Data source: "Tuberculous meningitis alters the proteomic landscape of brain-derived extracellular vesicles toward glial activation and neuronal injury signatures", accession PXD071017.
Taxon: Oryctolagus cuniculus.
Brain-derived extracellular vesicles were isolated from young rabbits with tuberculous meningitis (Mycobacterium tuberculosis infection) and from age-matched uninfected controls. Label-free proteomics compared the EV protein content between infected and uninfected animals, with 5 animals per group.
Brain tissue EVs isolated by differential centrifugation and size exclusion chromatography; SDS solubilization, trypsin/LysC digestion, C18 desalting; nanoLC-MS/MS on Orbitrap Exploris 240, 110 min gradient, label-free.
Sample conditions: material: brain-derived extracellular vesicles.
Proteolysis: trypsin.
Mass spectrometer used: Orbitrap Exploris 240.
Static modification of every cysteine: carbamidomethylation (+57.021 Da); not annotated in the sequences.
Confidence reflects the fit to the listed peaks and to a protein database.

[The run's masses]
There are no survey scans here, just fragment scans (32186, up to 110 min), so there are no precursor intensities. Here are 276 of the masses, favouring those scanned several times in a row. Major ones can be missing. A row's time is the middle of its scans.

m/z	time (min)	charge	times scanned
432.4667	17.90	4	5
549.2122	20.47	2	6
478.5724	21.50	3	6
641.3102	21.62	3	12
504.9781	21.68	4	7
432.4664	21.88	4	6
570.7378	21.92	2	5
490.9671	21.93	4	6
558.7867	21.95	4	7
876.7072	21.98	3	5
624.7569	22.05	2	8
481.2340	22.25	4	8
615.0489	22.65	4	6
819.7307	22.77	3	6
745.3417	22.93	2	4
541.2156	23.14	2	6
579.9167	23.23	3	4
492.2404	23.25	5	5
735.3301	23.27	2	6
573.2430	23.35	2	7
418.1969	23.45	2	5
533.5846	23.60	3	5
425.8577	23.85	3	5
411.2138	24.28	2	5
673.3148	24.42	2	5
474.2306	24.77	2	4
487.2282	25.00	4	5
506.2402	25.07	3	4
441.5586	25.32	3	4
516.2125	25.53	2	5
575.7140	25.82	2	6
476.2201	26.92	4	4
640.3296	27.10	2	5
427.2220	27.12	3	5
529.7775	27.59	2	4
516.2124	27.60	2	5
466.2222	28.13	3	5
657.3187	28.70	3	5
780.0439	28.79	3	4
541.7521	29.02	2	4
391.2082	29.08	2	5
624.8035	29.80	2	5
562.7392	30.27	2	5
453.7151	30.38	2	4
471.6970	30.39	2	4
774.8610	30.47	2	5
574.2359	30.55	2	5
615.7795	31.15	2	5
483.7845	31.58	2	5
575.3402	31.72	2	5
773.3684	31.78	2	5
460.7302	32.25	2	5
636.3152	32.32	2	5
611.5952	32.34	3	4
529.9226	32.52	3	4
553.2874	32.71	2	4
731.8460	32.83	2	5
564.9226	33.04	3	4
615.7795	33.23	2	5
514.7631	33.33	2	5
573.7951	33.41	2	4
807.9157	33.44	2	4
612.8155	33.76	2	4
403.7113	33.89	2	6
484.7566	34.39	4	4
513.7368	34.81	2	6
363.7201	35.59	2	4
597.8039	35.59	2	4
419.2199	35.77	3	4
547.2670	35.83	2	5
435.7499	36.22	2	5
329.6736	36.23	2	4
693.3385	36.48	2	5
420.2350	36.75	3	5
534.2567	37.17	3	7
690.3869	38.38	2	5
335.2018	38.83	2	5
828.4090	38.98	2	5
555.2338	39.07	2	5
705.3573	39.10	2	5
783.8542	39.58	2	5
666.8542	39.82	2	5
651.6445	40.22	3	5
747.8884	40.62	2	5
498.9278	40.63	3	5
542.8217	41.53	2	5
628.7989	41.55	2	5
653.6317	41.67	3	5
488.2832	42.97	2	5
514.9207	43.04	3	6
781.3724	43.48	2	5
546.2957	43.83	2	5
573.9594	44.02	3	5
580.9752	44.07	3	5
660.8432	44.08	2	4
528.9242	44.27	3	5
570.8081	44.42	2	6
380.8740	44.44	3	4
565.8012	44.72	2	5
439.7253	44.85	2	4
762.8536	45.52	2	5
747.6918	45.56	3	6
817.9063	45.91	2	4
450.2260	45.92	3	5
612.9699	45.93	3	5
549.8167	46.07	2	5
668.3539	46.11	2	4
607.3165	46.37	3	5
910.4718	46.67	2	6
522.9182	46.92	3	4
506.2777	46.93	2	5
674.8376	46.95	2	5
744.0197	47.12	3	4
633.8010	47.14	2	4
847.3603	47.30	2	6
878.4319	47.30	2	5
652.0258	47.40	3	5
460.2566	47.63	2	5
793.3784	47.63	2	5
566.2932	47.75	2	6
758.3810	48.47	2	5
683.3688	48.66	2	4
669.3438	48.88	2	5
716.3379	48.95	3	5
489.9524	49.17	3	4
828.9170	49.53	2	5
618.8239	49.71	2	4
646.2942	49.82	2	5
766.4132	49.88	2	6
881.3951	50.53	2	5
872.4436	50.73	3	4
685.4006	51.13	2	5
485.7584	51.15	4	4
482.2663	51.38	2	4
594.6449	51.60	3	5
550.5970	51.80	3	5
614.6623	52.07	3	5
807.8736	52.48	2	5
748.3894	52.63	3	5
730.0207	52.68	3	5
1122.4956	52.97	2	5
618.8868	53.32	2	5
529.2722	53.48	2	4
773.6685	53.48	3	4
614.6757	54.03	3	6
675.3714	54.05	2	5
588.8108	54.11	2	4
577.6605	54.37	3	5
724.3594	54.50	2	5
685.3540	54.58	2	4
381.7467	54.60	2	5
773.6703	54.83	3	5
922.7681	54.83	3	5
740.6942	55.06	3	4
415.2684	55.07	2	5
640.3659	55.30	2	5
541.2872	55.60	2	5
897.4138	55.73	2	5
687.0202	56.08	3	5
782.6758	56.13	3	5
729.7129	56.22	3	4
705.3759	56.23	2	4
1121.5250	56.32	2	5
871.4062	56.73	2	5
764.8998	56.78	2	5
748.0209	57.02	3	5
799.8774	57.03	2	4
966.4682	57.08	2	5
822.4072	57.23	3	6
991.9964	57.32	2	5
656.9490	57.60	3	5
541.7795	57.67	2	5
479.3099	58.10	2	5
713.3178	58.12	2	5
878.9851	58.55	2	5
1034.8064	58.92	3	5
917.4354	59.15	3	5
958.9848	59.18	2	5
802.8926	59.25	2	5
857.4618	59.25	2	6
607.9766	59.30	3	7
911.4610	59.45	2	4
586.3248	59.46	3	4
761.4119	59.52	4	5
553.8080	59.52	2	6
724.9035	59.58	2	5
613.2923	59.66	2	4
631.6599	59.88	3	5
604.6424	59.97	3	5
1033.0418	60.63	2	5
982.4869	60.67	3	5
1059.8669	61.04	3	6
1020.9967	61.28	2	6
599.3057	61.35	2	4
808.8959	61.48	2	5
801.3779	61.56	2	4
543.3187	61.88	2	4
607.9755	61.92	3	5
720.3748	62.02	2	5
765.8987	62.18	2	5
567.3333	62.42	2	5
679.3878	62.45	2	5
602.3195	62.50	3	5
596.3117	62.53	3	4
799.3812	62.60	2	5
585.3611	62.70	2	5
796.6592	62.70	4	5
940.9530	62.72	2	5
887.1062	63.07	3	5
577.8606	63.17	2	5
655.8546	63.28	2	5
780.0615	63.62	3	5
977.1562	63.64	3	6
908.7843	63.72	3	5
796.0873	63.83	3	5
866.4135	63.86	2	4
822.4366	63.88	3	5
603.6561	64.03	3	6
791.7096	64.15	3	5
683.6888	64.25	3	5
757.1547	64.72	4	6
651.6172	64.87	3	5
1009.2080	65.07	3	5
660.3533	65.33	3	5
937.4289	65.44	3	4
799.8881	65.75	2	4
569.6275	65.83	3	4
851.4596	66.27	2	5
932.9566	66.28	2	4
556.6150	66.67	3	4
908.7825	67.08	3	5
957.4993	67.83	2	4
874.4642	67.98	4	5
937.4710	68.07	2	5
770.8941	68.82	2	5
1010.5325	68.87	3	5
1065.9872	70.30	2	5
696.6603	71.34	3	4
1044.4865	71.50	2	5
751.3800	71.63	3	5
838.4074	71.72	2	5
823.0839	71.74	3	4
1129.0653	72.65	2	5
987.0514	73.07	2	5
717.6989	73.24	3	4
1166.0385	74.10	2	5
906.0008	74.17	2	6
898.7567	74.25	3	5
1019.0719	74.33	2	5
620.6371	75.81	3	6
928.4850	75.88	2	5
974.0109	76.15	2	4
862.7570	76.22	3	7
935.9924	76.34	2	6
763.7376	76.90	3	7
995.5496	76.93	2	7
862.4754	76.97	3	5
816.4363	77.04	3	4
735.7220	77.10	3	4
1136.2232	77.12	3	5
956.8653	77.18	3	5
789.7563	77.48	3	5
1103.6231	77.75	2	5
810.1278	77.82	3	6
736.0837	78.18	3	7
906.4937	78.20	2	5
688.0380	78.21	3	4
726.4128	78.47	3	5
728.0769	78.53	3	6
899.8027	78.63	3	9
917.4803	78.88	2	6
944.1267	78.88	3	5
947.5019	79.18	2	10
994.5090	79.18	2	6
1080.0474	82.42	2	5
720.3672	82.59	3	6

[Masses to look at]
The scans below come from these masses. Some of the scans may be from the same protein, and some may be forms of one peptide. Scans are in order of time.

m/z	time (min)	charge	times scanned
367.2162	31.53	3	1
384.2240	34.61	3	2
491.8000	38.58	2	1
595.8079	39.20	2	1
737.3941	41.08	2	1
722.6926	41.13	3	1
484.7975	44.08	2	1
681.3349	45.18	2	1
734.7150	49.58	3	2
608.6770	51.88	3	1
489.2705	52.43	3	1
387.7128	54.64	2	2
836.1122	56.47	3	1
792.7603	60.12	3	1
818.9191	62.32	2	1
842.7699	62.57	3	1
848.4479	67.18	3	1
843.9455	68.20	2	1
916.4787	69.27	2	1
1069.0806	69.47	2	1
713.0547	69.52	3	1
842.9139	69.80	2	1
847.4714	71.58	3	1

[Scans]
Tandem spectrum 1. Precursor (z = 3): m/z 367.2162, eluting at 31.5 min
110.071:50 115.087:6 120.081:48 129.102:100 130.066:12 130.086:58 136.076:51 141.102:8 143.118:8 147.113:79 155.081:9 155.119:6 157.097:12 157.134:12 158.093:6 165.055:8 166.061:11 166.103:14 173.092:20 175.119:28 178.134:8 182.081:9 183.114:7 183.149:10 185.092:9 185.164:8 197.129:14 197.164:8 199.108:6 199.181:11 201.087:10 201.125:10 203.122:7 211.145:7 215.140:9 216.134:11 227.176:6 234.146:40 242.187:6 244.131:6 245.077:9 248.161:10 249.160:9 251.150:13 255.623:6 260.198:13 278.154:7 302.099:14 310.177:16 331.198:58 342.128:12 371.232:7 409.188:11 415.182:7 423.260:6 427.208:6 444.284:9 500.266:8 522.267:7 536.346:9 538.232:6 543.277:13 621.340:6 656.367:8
Call: LKDEGLLPSK, 0.99
Protein: Leucine carboxyl methyltransferase 1 (LCMT1, A0A5F9DE15)
Peak identities:
129.10 y1-H2O
130.09 y1-NH3
147.11 y1
157.10 y3-H2O++
166.10 y3++
216.13 y2-H2O
234.15 y2
242.19 b2
302.10 int(DEG)
331.20 y3
415.18 int(DEGL)
444.28 y4
543.28 b5
656.37 b6

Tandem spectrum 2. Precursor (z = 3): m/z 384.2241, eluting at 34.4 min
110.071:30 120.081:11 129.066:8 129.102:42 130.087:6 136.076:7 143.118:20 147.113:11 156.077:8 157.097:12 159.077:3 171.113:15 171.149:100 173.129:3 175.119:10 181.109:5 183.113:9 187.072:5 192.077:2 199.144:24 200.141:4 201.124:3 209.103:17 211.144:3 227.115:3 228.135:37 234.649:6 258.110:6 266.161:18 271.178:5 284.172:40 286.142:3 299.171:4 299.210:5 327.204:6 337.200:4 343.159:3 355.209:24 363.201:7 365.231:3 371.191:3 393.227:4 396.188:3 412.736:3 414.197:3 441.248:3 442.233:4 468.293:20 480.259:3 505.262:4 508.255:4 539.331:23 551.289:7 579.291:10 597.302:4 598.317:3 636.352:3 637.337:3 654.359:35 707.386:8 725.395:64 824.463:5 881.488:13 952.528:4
Call: IVGGVPAPERR, 0.65; IVGGVAPPERR, 0.10; other, 0.25
The order of two neighbouring residues is in doubt.
Protein: Peptidase S1 domain-containing protein (U3KNK1), if the peptide is right
Peak identities (best match):
175.12 y1
327.20 b4
363.20 y6++
412.74 y7++
441.25 y8++
480.26 b10-NH3++
707.39 y6-H2O
725.40 y6
824.46 y7
881.49 y8

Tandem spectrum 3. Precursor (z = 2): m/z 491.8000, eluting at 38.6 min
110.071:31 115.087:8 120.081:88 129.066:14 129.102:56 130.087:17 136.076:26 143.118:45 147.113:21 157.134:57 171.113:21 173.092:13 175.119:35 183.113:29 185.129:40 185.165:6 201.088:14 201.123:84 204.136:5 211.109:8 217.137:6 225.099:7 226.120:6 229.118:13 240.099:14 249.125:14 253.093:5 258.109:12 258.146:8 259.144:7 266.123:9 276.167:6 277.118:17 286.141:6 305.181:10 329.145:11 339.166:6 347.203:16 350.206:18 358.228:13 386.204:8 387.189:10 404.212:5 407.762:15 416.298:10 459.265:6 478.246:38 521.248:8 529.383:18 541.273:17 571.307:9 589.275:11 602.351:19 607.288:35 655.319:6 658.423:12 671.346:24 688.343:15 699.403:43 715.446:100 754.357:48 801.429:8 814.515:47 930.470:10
Call: AIVPPLSASK, 0.99
Protein: ATP-dependent (S)-NAD(P)H-hydrate dehydratase (CARKD, G1T9P2)
Peak identities:
129.10 y1-H2O
130.09 y1-NH3
147.11 y1
157.13 a2
185.13 b2
305.18 y3
350.21 y7++
602.35 y6
699.40 y7
Likely interfering peptide: EVFEMATR [z=2] - y1 175.12, b2 229.12, y2 276.17, y3 347.20, y4 478.25, y5 607.29, y6 754.36

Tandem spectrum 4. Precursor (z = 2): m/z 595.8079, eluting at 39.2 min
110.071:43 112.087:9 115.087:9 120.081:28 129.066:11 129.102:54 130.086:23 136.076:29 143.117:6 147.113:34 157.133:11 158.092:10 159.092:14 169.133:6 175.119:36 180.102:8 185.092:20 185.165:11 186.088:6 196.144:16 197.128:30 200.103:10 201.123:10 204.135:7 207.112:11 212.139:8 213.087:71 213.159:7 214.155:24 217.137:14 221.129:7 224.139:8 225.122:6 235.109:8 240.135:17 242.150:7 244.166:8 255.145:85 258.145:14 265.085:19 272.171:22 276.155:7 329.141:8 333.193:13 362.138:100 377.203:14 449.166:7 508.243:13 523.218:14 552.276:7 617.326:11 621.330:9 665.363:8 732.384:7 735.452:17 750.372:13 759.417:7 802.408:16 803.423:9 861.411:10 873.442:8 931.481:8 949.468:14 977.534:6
Call: QLAQEIMTEK, 0.99
Protein: Kinectin 1 (KTN1, G1SZR7)
Peak identities:
129.10 y1-H2O
130.09 y1-NH3
147.11 y1
214.16 a2
224.14 b2-H2O
225.12 b2-NH3
242.15 b2
258.15 y2-H2O
276.16 y2
377.20 y3
508.24 y4
552.28 b5-H2O
621.33 y5
665.36 b6-H2O
750.37 y6
861.41 y7-NH3
949.47 y8

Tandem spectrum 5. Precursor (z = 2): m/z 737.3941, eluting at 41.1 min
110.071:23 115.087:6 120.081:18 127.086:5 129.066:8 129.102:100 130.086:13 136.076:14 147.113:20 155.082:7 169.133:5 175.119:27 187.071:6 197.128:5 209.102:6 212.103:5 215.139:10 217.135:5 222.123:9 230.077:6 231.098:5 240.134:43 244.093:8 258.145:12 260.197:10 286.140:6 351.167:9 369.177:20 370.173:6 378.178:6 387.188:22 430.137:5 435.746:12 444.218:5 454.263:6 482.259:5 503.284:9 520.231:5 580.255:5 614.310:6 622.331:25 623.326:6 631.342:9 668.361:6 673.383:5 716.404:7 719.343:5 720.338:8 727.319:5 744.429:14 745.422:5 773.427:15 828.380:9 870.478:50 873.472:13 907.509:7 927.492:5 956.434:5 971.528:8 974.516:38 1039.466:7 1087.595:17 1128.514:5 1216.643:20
Call: EKEITELQNELK, 0.99
Protein: Kinectin 1 (KTN1, G1SZR7)
Peak identities:
129.10 y1-H2O
130.09 y1-NH3
147.11 y1
240.13 b2-H2O
258.15 b2
260.20 y2
369.18 b3-H2O
387.19 b3
482.26 b4-H2O
503.28 y4
614.31 y5-NH3
631.34 y5
744.43 y6
873.47 y7
974.52 y8
1087.60 y9
1216.64 y10

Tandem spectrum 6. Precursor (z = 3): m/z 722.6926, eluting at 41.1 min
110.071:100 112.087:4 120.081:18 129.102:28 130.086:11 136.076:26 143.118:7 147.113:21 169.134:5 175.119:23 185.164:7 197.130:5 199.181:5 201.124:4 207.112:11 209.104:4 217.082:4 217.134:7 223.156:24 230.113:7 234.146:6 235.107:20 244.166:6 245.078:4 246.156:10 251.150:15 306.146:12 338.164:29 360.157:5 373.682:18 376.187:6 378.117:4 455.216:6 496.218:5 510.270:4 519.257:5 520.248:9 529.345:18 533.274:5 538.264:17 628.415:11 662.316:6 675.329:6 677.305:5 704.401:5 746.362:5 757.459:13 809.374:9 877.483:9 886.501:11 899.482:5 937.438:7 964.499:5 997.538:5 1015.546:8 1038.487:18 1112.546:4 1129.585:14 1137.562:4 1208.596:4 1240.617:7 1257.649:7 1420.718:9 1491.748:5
Call: HIDTAHAYQNEEEVGLAIR, 0.99
Protein: a variant or close relative of 3alpha/17beta/20alpha-hydroxysteroid dehydrogenase (AKR1C32, T2HVY9)
Peak identities:
110.07 imm(H)
112.09 imm(R-NH3)
136.08 imm(Y)
175.12 y1
209.10 int(AH)
217.08 int(DT)
223.16 a2
251.15 b2
338.16 b6++
373.68 b7++
455.22 b8++
510.27 a5
520.25 b5-H2O
529.35 y5
538.26 b5
628.42 y6
675.33 b6
746.36 b7
757.46 y7
886.50 y8
997.54 y9-H2O
1015.55 y9
1129.59 y10
1240.62 y11-NH3
1257.65 y11
1420.72 y12
1491.75 y13
Likely interfering peptide: YAAVTQFEATDAR [z=2] - b2 235.11, y2 246.16, b3 306.15, y6 662.32, y8 937.44, y9 1038.49, y10 1137.56, y11 1208.60

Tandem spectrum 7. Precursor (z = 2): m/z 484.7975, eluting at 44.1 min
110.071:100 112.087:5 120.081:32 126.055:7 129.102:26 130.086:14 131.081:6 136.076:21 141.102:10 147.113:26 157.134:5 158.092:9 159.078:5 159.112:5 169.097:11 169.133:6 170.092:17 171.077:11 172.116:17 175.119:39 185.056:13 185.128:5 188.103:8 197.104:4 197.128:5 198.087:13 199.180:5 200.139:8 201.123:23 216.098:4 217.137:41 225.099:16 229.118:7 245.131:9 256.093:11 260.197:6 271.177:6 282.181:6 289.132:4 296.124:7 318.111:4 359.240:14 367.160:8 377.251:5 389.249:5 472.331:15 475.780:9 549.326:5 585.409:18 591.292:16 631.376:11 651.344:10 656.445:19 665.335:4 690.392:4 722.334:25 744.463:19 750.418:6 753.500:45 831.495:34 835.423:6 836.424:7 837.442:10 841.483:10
Call: QSPALIALR, 0.99
Protein: a variant or close relative of 3alpha/17beta/20alpha-hydroxysteroid dehydrogenase (AKR1C32, T2HVY9)
Peak identities:
112.09 imm(R-NH3)
158.09 y1-NH3
175.12 y1
188.10 a2
198.09 b2-H2O
216.10 b2
271.18 y2-NH3
282.18 int(PAL)
296.12 b3-NH3
359.24 y3
367.16 b4-NH3
377.25 y7++
585.41 y5
656.45 y6
753.50 y7

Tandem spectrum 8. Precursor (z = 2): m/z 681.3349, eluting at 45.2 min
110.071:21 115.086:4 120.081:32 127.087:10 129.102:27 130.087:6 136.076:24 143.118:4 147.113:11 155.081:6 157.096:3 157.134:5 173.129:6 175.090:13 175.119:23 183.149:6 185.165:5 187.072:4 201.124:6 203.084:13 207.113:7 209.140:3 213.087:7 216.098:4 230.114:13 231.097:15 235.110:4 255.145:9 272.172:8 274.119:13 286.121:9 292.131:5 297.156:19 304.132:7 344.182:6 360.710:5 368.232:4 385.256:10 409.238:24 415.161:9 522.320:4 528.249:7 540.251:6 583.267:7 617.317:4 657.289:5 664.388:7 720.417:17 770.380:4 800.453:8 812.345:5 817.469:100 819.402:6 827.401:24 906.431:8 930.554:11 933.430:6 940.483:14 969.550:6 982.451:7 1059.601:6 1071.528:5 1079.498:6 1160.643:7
Call: VGADLSHVFCTR, 0.90
Protein: ATP-dependent (S)-NAD(P)H-hydrate dehydratase (CARKD, G1T9P2)
Peak identities:
110.07 imm(H)
120.08 imm(F)
129.10 a2
157.10 b2
175.12 y1
583.27 y4
819.40 y6
906.43 y7
Likely interfering peptide: GSFMLGLETHDR [z=2] - b3 292.13, y6 770.38, y7 827.40, y8 940.48, y9 1071.53

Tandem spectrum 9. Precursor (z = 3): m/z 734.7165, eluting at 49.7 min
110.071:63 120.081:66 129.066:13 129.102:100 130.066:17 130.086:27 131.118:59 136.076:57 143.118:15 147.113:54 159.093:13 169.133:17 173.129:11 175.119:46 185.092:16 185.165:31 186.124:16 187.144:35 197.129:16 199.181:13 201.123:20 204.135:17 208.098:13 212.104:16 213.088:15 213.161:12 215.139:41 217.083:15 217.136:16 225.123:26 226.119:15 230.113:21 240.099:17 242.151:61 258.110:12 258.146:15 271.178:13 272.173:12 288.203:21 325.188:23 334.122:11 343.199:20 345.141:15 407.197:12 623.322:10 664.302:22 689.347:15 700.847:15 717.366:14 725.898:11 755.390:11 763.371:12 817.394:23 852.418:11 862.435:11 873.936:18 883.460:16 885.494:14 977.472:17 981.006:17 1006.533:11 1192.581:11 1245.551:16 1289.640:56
Call: LQTIISEQPSKDVVEQMEK, 0.99
Protein: Kinectin 1 (KTN1, G1SZR7)
Peak identities:
129.10 y1-H2O
130.07 y2-NH3++
130.09 y1-NH3
147.11 y1
225.12 b2-NH3
242.15 b2
258.15 y2-H2O
325.19 b3-H2O
343.20 b3
345.14 int(SEQ)
407.20 y3
664.30 y5
700.85 y12-NH3++
763.37 y6
817.39 y14++
862.44 y7
873.94 y15++
977.47 y8
981.01 y17++
1192.58 y10
1289.64 y11

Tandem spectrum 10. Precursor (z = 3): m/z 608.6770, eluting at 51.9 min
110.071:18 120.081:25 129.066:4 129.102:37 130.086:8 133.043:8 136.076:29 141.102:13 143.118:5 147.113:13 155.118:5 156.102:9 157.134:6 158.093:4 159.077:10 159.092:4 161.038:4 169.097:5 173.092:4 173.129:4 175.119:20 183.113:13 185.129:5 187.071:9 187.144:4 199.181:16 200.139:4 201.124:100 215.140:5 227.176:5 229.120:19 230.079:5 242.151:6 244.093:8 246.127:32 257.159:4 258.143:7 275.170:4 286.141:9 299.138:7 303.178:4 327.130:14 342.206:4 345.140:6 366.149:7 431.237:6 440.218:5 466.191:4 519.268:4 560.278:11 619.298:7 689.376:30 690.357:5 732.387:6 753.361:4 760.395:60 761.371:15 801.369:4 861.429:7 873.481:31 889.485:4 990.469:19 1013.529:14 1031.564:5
Call: EVIDLIKPDQVEGIQK, 0.90
Protein: Kinectin 1 (KTN1, G1SZR7)
Peak identities:
129.10 y1-H2O
130.09 y1-NH3
147.11 y1
201.12 a2
229.12 b2
258.14 y2-NH3
275.17 y2
286.14 int(VEG)
342.21 b3
440.22 int(PDQV)
1013.53 y9

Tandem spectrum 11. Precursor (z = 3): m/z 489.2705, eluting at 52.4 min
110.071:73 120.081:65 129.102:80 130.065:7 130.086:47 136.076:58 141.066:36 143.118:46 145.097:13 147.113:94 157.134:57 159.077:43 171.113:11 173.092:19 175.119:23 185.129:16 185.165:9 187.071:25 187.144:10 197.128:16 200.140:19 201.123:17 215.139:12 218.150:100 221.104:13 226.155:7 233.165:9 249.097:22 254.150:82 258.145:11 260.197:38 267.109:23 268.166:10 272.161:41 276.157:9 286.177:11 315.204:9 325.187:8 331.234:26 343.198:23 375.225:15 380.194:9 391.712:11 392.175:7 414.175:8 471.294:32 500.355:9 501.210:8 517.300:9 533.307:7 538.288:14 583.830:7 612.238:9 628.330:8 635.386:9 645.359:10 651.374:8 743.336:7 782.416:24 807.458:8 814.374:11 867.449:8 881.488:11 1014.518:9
Call: GELTALVHQLQEK, 0.99
Protein: Kinectin 1 (KTN1, G1SZR7)
Peak identities:
110.07 imm(H)
129.10 y1-H2O
130.07 y2-NH3++
130.09 y1-NH3
147.11 y1
159.08 a2
187.07 b2
258.15 y2-H2O
268.17 int(LTA-H2O)
272.16 a3
276.16 y2
286.18 int(LTA)
391.71 y6++
517.30 y4
533.31 y9++
583.83 y10++
628.33 y5-NH3
645.36 y5
782.42 y6
881.49 y7
Likely interfering peptide: ALEHFTDLYDIK [z=3] - b2 185.13, y2 260.20, y3 375.23, y4 538.29, y5 651.37, b7 814.37, y7 867.45, y8 1014.52

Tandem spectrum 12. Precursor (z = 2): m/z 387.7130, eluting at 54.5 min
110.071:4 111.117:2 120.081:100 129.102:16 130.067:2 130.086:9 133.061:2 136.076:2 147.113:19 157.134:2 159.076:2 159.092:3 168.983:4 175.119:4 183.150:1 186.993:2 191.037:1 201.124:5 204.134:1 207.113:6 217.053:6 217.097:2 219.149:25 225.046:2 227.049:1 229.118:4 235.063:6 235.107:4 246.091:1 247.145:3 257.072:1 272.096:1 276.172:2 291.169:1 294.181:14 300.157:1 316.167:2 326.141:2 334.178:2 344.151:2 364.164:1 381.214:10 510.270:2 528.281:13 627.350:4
Call: DLADRGK, 0.30; other, 0.70
Protein: Kinectin 1 (KTN1, G1SZR7), if the peptide is right
Peak identities:
129.10 y1-H2O
130.09 y1-NH3
147.11 y1
201.12 a2
204.13 y2
229.12 b2
300.16 b3
528.28 y5-H2O

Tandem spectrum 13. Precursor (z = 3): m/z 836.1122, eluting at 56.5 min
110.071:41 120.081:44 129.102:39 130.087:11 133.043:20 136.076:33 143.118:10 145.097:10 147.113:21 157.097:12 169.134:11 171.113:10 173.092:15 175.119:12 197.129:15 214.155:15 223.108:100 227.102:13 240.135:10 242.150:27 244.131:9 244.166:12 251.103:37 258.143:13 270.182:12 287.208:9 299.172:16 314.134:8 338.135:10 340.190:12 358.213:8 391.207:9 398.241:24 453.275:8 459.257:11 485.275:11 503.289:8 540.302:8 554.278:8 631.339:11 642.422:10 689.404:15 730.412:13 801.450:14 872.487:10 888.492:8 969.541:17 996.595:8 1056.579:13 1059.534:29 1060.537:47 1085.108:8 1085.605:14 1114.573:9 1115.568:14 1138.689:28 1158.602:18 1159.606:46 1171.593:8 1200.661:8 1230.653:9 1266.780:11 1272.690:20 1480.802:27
Call: SYSPELIVHPVLDSPAAVQEVQK, 0.99
Protein: ATP-dependent (S)-NAD(P)H-hydrate dehydratase (CARKD, G1T9P2)
Peak identities:
110.07 imm(H)
129.10 y1-H2O
130.09 y1-NH3
136.08 imm(Y)
147.11 y1
223.11 a2
240.14 int(PAA)
242.15 int(AAV)
251.10 b2
258.14 y2-NH3
299.17 int(AVQ)
314.13 int(SPE)
338.14 b3
340.19 int(PEL)
453.28 int(PELI)
485.28 y9++
503.29 y4
631.34 y5
689.40 int(PELIVH)
730.41 y6
801.45 y7
872.49 y8
969.54 y9
1056.58 y10
1085.11 y20++
1085.61 y20++ 13C
1171.59 y11
1480.80 y14

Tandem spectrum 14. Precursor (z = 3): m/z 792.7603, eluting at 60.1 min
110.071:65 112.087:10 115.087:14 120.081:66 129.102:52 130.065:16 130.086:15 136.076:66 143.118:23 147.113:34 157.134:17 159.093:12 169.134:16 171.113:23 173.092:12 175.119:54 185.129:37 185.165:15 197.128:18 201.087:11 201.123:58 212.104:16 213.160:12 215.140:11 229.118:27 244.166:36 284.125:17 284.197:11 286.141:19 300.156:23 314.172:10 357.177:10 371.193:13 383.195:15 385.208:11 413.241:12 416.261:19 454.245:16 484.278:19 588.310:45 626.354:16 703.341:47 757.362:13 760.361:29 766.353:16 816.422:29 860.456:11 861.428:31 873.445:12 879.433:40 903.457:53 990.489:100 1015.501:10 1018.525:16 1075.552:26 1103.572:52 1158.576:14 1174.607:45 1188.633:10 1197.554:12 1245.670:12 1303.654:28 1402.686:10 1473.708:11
Call: AALNDGHSIPVLGLGTYAPDAVPK, 0.90
Protein: a variant or close relative of 3alpha/17beta/20alpha-hydroxysteroid dehydrogenase (AKR1C32, T2HVY9)
Peak identities:
110.07 imm(H)
115.09 a2
129.10 y1-H2O
130.09 y1-NH3
136.08 imm(Y)
147.11 y1
244.17 y2
284.13 int(APD)
284.20 int(LGL)
286.14 int(DAV)
383.20 int(PDAV)
626.35 y6
766.35 b8
860.46 y8
861.43 b9-H2O
879.43 b9
1018.53 y10
1075.55 b11
1188.63 b12
1245.67 b13

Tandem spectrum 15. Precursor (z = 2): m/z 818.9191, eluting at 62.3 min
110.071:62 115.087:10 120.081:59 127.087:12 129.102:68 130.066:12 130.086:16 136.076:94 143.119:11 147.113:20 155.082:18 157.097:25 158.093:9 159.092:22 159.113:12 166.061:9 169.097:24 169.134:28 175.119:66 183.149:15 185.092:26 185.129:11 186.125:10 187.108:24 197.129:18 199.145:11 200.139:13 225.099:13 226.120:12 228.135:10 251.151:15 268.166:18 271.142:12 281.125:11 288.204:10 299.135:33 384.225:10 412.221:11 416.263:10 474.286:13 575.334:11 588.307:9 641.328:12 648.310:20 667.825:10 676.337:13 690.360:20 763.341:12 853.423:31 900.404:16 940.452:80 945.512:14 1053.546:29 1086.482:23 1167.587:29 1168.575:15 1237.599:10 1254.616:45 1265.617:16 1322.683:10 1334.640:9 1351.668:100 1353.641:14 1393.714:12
Call: VSVPSNLSYSEWLR, 0.99
Protein: Kinectin 1 (KTN1, G1SZR7)
Peak identities:
136.08 imm(Y)
157.10 int(PS-CO)
158.09 y1-NH3
159.09 imm(W)
159.11 a2
169.10 b2-H2O
169.13 int(VP-CO)
175.12 y1
185.09 int(PS)
187.11 b2
197.13 int(VP)
200.14 int(NL-CO)
228.14 int(NL)
268.17 b3-H2O
281.13 int(PSN-H2O)
288.20 y2
299.14 int(PSN)
412.22 int(PSNL)
474.29 y3
667.83 y11-NH3++
676.34 y11++
690.36 y5
853.42 y6
940.45 y7
1053.55 y8
1167.59 y9
1237.60 y10-NH3
1254.62 y10
1334.64 y11-NH3
1351.67 y11
Likely interfering peptide: YSDPGPVYDCLVWHDGETWR [z=3] - y5 648.31, y6 763.34, y7 900.40, y8 1086.48

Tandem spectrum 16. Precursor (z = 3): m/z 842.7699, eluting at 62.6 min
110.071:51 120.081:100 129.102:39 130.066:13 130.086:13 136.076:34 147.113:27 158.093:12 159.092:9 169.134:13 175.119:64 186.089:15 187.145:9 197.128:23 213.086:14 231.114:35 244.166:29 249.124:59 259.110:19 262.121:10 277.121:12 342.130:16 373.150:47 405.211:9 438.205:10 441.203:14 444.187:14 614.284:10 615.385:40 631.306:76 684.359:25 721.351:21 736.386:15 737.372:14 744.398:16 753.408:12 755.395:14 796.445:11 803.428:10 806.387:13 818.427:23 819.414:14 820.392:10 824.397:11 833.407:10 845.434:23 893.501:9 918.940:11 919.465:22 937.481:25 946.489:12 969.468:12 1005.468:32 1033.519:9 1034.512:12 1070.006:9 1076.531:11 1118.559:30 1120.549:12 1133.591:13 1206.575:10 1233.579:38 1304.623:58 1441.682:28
Call: VTLNDGHSIPVLGFGTYAPDEVPK, 0.90
Protein: a variant or close relative of 3alpha/17beta/20alpha-hydroxysteroid dehydrogenase (AKR1C32, T2HVY9)
Peak identities:
110.07 imm(H)
120.08 imm(F)
129.10 y1-H2O
130.09 y1-NH3
136.08 imm(Y)
147.11 y1
244.17 y2
262.12 int(GFG)
342.13 int(PDE)
441.20 int(PDEV)
684.36 y6
737.37 b7
755.40 y7
806.39 b8-H2O
824.40 b8
919.47 b9-H2O
937.48 b9
1034.51 b10
1076.53 y10
1133.59 b11
1206.58 y11-NH3
Likely interfering peptide: EFNAETFTFHADICTLPETER [z=3] - y1 175.12, b2 277.12, y3 405.21, y5 631.31, y7 845.43, y8 1005.47, y9 1118.56, y10 1233.58, y11 1304.62, y12 1441.68

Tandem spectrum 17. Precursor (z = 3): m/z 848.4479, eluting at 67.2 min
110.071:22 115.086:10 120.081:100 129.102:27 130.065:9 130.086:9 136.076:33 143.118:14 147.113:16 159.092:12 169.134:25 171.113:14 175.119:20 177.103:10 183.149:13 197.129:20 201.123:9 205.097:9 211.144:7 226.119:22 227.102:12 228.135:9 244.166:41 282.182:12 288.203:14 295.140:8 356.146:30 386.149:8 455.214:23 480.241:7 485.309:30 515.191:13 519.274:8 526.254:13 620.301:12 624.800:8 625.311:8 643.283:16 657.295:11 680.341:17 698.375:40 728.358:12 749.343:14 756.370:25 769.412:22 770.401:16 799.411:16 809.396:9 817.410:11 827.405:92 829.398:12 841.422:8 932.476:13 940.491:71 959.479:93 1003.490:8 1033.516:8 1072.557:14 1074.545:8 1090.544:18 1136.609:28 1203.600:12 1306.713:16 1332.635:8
Call: VALSDGHFIPVLGFGTYAPEEVPK, 0.99
Protein: 3alpha/17beta/20alpha-hydroxysteroid dehydrogenase (AKR1C32, T2HVY9)
Peak identities:
110.07 imm(H)
120.08 imm(F)
129.10 y1-H2O
130.09 y1-NH3
136.08 imm(Y)
143.12 a2
147.11 y1
169.13 int(PV-CO)
171.11 b2
177.10 int(GF-CO)
183.15 int(IP-CO)
197.13 int(PV)
201.12 int(LS)
205.10 int(GF)
211.14 int(IP)
227.10 int(PE)
244.17 y2
356.15 int(PEE)
455.21 int(PEEV)
519.27 b10++
680.34 b7
698.38 y6
769.41 y7
799.41 a8
809.40 b8-H2O
827.41 b8
932.48 y8
940.49 b9
1033.52 y9
1090.54 y10
1136.61 b11
1306.71 b13
Likely interfering peptide: HGETAFIAPQCEMIPIEWVCR [z=3] - y1 175.12, y4 620.30, b6 643.28, y5 749.34, b7 756.37, y7 959.48, y8 1072.56, y9 1203.60

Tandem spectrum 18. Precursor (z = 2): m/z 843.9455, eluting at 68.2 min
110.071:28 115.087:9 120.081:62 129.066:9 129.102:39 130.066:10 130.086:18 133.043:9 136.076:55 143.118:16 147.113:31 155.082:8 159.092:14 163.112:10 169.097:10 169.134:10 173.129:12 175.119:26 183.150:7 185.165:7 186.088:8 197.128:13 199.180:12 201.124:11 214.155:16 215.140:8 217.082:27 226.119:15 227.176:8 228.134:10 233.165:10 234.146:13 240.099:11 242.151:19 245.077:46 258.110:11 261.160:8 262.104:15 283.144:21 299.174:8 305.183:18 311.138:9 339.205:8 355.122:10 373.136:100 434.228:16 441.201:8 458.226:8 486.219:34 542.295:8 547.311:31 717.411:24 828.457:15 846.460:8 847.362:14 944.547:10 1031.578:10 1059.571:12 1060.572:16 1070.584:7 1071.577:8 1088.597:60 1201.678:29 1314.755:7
Call: DEQLLGSVQGILEASK, 0.99
Protein: ATP-dependent (S)-NAD(P)H-hydrate dehydratase (CARKD, G1T9P2)
Peak identities:
129.10 y1-H2O
130.09 y1-NH3
147.11 y1
186.09 int(QG)
199.18 int(LL-CO)
214.16 int(QL-CO)
217.08 a2
227.18 int(LL)
228.13 int(VQ)
234.15 y2
240.10 int(EQ-H2O)
242.15 int(QL)
245.08 b2
258.11 int(EQ)
299.17 int(QGI)
305.18 y3
355.12 b3-H2O
373.14 b3
434.23 y4
458.23 a4
486.22 b4
547.31 y5
717.41 y7
828.46 y8-NH3
944.55 y9
1031.58 y10
1070.58 y11-H2O
1071.58 y11-NH3
1088.60 y11
1201.68 y12
1314.76 y13

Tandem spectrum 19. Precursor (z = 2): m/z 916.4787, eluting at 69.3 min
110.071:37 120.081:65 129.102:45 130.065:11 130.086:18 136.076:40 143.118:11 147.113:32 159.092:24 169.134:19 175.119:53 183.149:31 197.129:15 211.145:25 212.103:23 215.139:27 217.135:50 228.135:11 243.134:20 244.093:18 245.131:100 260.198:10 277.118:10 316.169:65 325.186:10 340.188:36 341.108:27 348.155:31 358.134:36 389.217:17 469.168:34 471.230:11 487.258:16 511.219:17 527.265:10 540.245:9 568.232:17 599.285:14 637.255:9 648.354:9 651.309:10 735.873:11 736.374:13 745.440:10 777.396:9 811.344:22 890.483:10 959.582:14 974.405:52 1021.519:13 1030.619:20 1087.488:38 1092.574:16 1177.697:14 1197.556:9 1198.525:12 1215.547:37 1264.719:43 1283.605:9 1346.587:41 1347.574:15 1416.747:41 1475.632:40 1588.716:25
Call: [-17.0265]-QNDQVSFATLVEELKK, 0.99
Protein: Kinectin 1 (KTN1, G1SZR7)
Peak identities:
120.08 imm(F)
129.10 y1-H2O
130.09 y1-NH3
147.11 y1
341.11 b3
358.13 int(NDQ)
469.17 b4
540.25 a5
568.23 b5
637.26 b6-H2O
745.44 y6
959.58 y8
974.41 b9
1030.62 y9
1087.49 b10
1177.70 y10
1264.72 y11
Likely interfering peptide: FPLEMQIYCFDVDR [z=2] - y1 175.12, b2 245.13, y3 389.22, b4 487.26, y5 651.31, y6 811.34, y9 1215.55, y10 1346.59, y11 1475.63, y12 1588.72

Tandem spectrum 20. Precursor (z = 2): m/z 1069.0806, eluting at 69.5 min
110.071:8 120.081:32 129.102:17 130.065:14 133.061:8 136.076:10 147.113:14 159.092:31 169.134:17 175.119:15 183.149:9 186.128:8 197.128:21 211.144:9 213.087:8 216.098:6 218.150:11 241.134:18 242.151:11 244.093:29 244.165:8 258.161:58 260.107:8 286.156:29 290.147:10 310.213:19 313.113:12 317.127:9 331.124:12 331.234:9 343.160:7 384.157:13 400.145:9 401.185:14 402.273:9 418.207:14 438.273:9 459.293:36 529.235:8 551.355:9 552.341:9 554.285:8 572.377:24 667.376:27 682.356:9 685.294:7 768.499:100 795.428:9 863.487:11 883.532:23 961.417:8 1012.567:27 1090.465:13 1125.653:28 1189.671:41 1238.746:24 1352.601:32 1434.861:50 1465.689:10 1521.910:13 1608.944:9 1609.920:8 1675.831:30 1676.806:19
Call: WVDQSSPVLLEDPVIGALAK, 0.99
Protein: 3alpha/17beta/20alpha-hydroxysteroid dehydrogenase (AKR1C32, T2HVY9)
Peak identities:
129.10 y1-H2O
147.11 y1
159.09 imm(W)
169.13 int(PV-CO)
197.13 int(PV)
213.09 int(DP)
216.10 int(QS)
218.15 y2
242.15 int(IGA)
244.09 int(DQ)
258.16 a2
286.16 b2
310.21 int(PVL)
313.11 int(DQS-H2O)
331.12 int(DQS)
331.23 y3
343.16 int(VDQ)
401.19 b3
402.27 y4
438.27 int(PVIGA)
459.29 y5
529.24 b4
551.36 int(PVIGAL)
552.34 int(PVLLE)
572.38 y6
685.29 b6-H2O
768.50 y8
883.53 y9
1012.57 y10
1125.65 y11
1238.75 y12
1434.86 y14
1521.91 y15
1608.94 y16
Likely interfering peptide: QMGFPLIYVEAEQVEDDR [z=2] - y1 175.12, b2 260.11, y2 290.15, b3 317.13, y9 1090.47, y11 1352.60, y12 1465.69, y14 1675.83

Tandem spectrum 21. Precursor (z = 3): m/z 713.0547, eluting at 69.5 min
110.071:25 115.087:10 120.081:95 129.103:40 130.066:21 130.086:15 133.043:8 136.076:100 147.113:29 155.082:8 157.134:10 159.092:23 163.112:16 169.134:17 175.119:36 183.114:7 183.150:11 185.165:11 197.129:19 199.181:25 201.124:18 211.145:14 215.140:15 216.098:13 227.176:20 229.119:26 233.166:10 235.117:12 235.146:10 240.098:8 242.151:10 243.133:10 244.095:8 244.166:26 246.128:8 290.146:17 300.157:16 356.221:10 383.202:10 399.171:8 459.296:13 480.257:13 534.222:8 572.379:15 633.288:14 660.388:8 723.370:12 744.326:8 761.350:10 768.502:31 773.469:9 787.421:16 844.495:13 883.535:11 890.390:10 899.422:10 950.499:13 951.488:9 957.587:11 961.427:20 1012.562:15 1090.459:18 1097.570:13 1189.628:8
The same neutral mass as scan 20, at another charge and at about the same time. Shared peaks include that scan's y1, y5, y6, y8, y9 and y10.
Call: WVDQSSPVLLEDPVIGALAK, 0.90
Protein: 3alpha/17beta/20alpha-hydroxysteroid dehydrogenase (AKR1C32, T2HVY9)
Peak identities:
129.10 y1-H2O
130.09 y1-NH3
147.11 y1
159.09 imm(W)
201.12 y2-NH3
459.30 y5
572.38 y6
660.39 y13-H2O++
768.50 y8
883.54 y9
899.42 b8
1012.56 y10
Likely interfering peptide: QMGFPLIYVEAEQVEDDR [z=3] - y1 175.12, y2 290.15, y4 534.22, y5 633.29, y6 761.35, b7 787.42, y7 890.39, y8 961.43

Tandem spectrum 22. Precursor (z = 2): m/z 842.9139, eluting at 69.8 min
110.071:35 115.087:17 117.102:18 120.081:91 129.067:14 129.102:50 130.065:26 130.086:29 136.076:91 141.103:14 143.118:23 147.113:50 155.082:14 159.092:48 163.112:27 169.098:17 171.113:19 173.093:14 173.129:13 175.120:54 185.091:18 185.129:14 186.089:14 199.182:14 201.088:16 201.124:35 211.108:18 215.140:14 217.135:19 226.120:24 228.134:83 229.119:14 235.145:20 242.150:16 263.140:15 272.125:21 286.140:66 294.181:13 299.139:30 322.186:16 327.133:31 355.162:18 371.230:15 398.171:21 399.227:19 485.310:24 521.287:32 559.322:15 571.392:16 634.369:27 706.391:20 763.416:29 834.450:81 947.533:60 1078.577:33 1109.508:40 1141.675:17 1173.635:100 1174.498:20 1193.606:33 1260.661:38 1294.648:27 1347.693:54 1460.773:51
Call: STTTTDMIAEIGAAFR, 0.99
Protein: ATP-dependent (S)-NAD(P)H-hydrate dehydratase (CARKD, G1T9P2)
Peak identities:
120.08 imm(F)
175.12 y1
242.15 int(IGA)
272.13 b3-H2O
322.19 y2
521.29 y5
634.37 y6
763.42 y7
834.45 y8
947.53 y9
1078.58 y10
1193.61 y11
1294.65 y12

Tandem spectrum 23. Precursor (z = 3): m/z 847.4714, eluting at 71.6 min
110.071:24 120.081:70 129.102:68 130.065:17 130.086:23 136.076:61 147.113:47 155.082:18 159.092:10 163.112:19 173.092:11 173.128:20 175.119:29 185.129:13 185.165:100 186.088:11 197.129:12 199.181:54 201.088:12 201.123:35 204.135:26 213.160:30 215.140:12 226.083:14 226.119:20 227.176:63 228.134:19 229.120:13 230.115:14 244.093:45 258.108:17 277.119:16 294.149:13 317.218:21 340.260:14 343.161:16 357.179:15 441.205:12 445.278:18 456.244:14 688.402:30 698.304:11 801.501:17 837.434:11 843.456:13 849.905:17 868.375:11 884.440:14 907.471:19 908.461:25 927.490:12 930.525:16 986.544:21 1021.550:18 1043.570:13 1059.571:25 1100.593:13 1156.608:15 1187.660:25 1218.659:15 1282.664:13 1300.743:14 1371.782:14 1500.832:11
Call: IVQDLTQEIEALKEEIGSVQLGK, 0.90
Protein: Kinectin 1 (KTN1, G1SZR7)
Peak identities:
129.10 y1-H2O
130.09 y1-NH3
147.11 y1
185.17 a2
204.14 y2
213.16 b2
317.22 y3
343.16 int(VQD)
357.18 int(QDL)
445.28 y4
456.24 b4
688.40 y7
927.49 b8
930.53 y9
986.54 y18++
1059.57 y10
1100.59 y20++
1187.66 y11
1300.74 y12
1371.78 y13
1500.83 y14

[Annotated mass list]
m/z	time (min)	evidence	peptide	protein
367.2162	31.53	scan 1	LKDEGLLPSK	LCMT1
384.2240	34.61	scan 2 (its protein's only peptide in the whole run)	IVGGVPAPERR (uncertain)	Peptidase S1 domain-containing protein (U3KNK1), if the peptide is right (rests on one peptide)
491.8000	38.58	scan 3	AIVPPLSASK	CARKD
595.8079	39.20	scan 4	QLAQEIMTEK	KTN1
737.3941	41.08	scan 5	EKEITELQNELK	KTN1
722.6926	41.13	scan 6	HIDTAHAYQNEEEVGLAIR	a variant or close relative of AKR1C32
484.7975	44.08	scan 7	QSPALIALR	a variant or close relative of AKR1C32
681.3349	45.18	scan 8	VGADLSHVFCTR	CARKD
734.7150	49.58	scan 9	LQTIISEQPSKDVVEQMEK	KTN1
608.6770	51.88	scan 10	EVIDLIKPDQVEGIQK	KTN1
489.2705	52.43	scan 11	GELTALVHQLQEK	KTN1
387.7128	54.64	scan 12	DLADRGK (only a guess)	KTN1, if the peptide is right
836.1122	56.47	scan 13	SYSPELIVHPVLDSPAAVQEVQK	CARKD
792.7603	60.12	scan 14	AALNDGHSIPVLGLGTYAPDAVPK	a variant or close relative of AKR1C32
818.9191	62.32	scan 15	VSVPSNLSYSEWLR	KTN1
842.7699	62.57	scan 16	VTLNDGHSIPVLGFGTYAPDEVPK	a variant or close relative of AKR1C32
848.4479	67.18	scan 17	VALSDGHFIPVLGFGTYAPEEVPK	AKR1C32
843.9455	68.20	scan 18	DEQLLGSVQGILEASK	CARKD
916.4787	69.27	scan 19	[-17.0265]-QNDQVSFATLVEELKK	KTN1
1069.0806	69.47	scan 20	WVDQSSPVLLEDPVIGALAK	AKR1C32
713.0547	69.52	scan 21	WVDQSSPVLLEDPVIGALAK	AKR1C32
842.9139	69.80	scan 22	STTTTDMIAEIGAAFR	CARKD
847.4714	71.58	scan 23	IVQDLTQEIEALKEEIGSVQLGK	KTN1

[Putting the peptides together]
- Scans 3, 8, 13, 18 and 22: 5 peptides of ATP-dependent (S)-NAD(P)H-hydrate dehydratase (CARKD, G1T9P2). These scans cover residues 42-51, 82-93, 101-123, 140-155 and 310-325 of its 330 residues.
- Scans 4, 5, 9, 10, 11, 15, 19 and 23: 8 peptides of Kinectin 1 (KTN1, G1SZR7). These scans cover residues 249-264, 324-336, 356-365, 716-734, 785-800, 829-851, 1004-1015 and 1082-1095 of its 1363 residues. Scan 12 may belong here too.
- Scans 6, 7, 14, 16, 17, 20 and 21: 6 peptides of 3alpha/17beta/20alpha-hydroxysteroid dehydrogenase (AKR1C32, T2HVY9) or of its close relatives.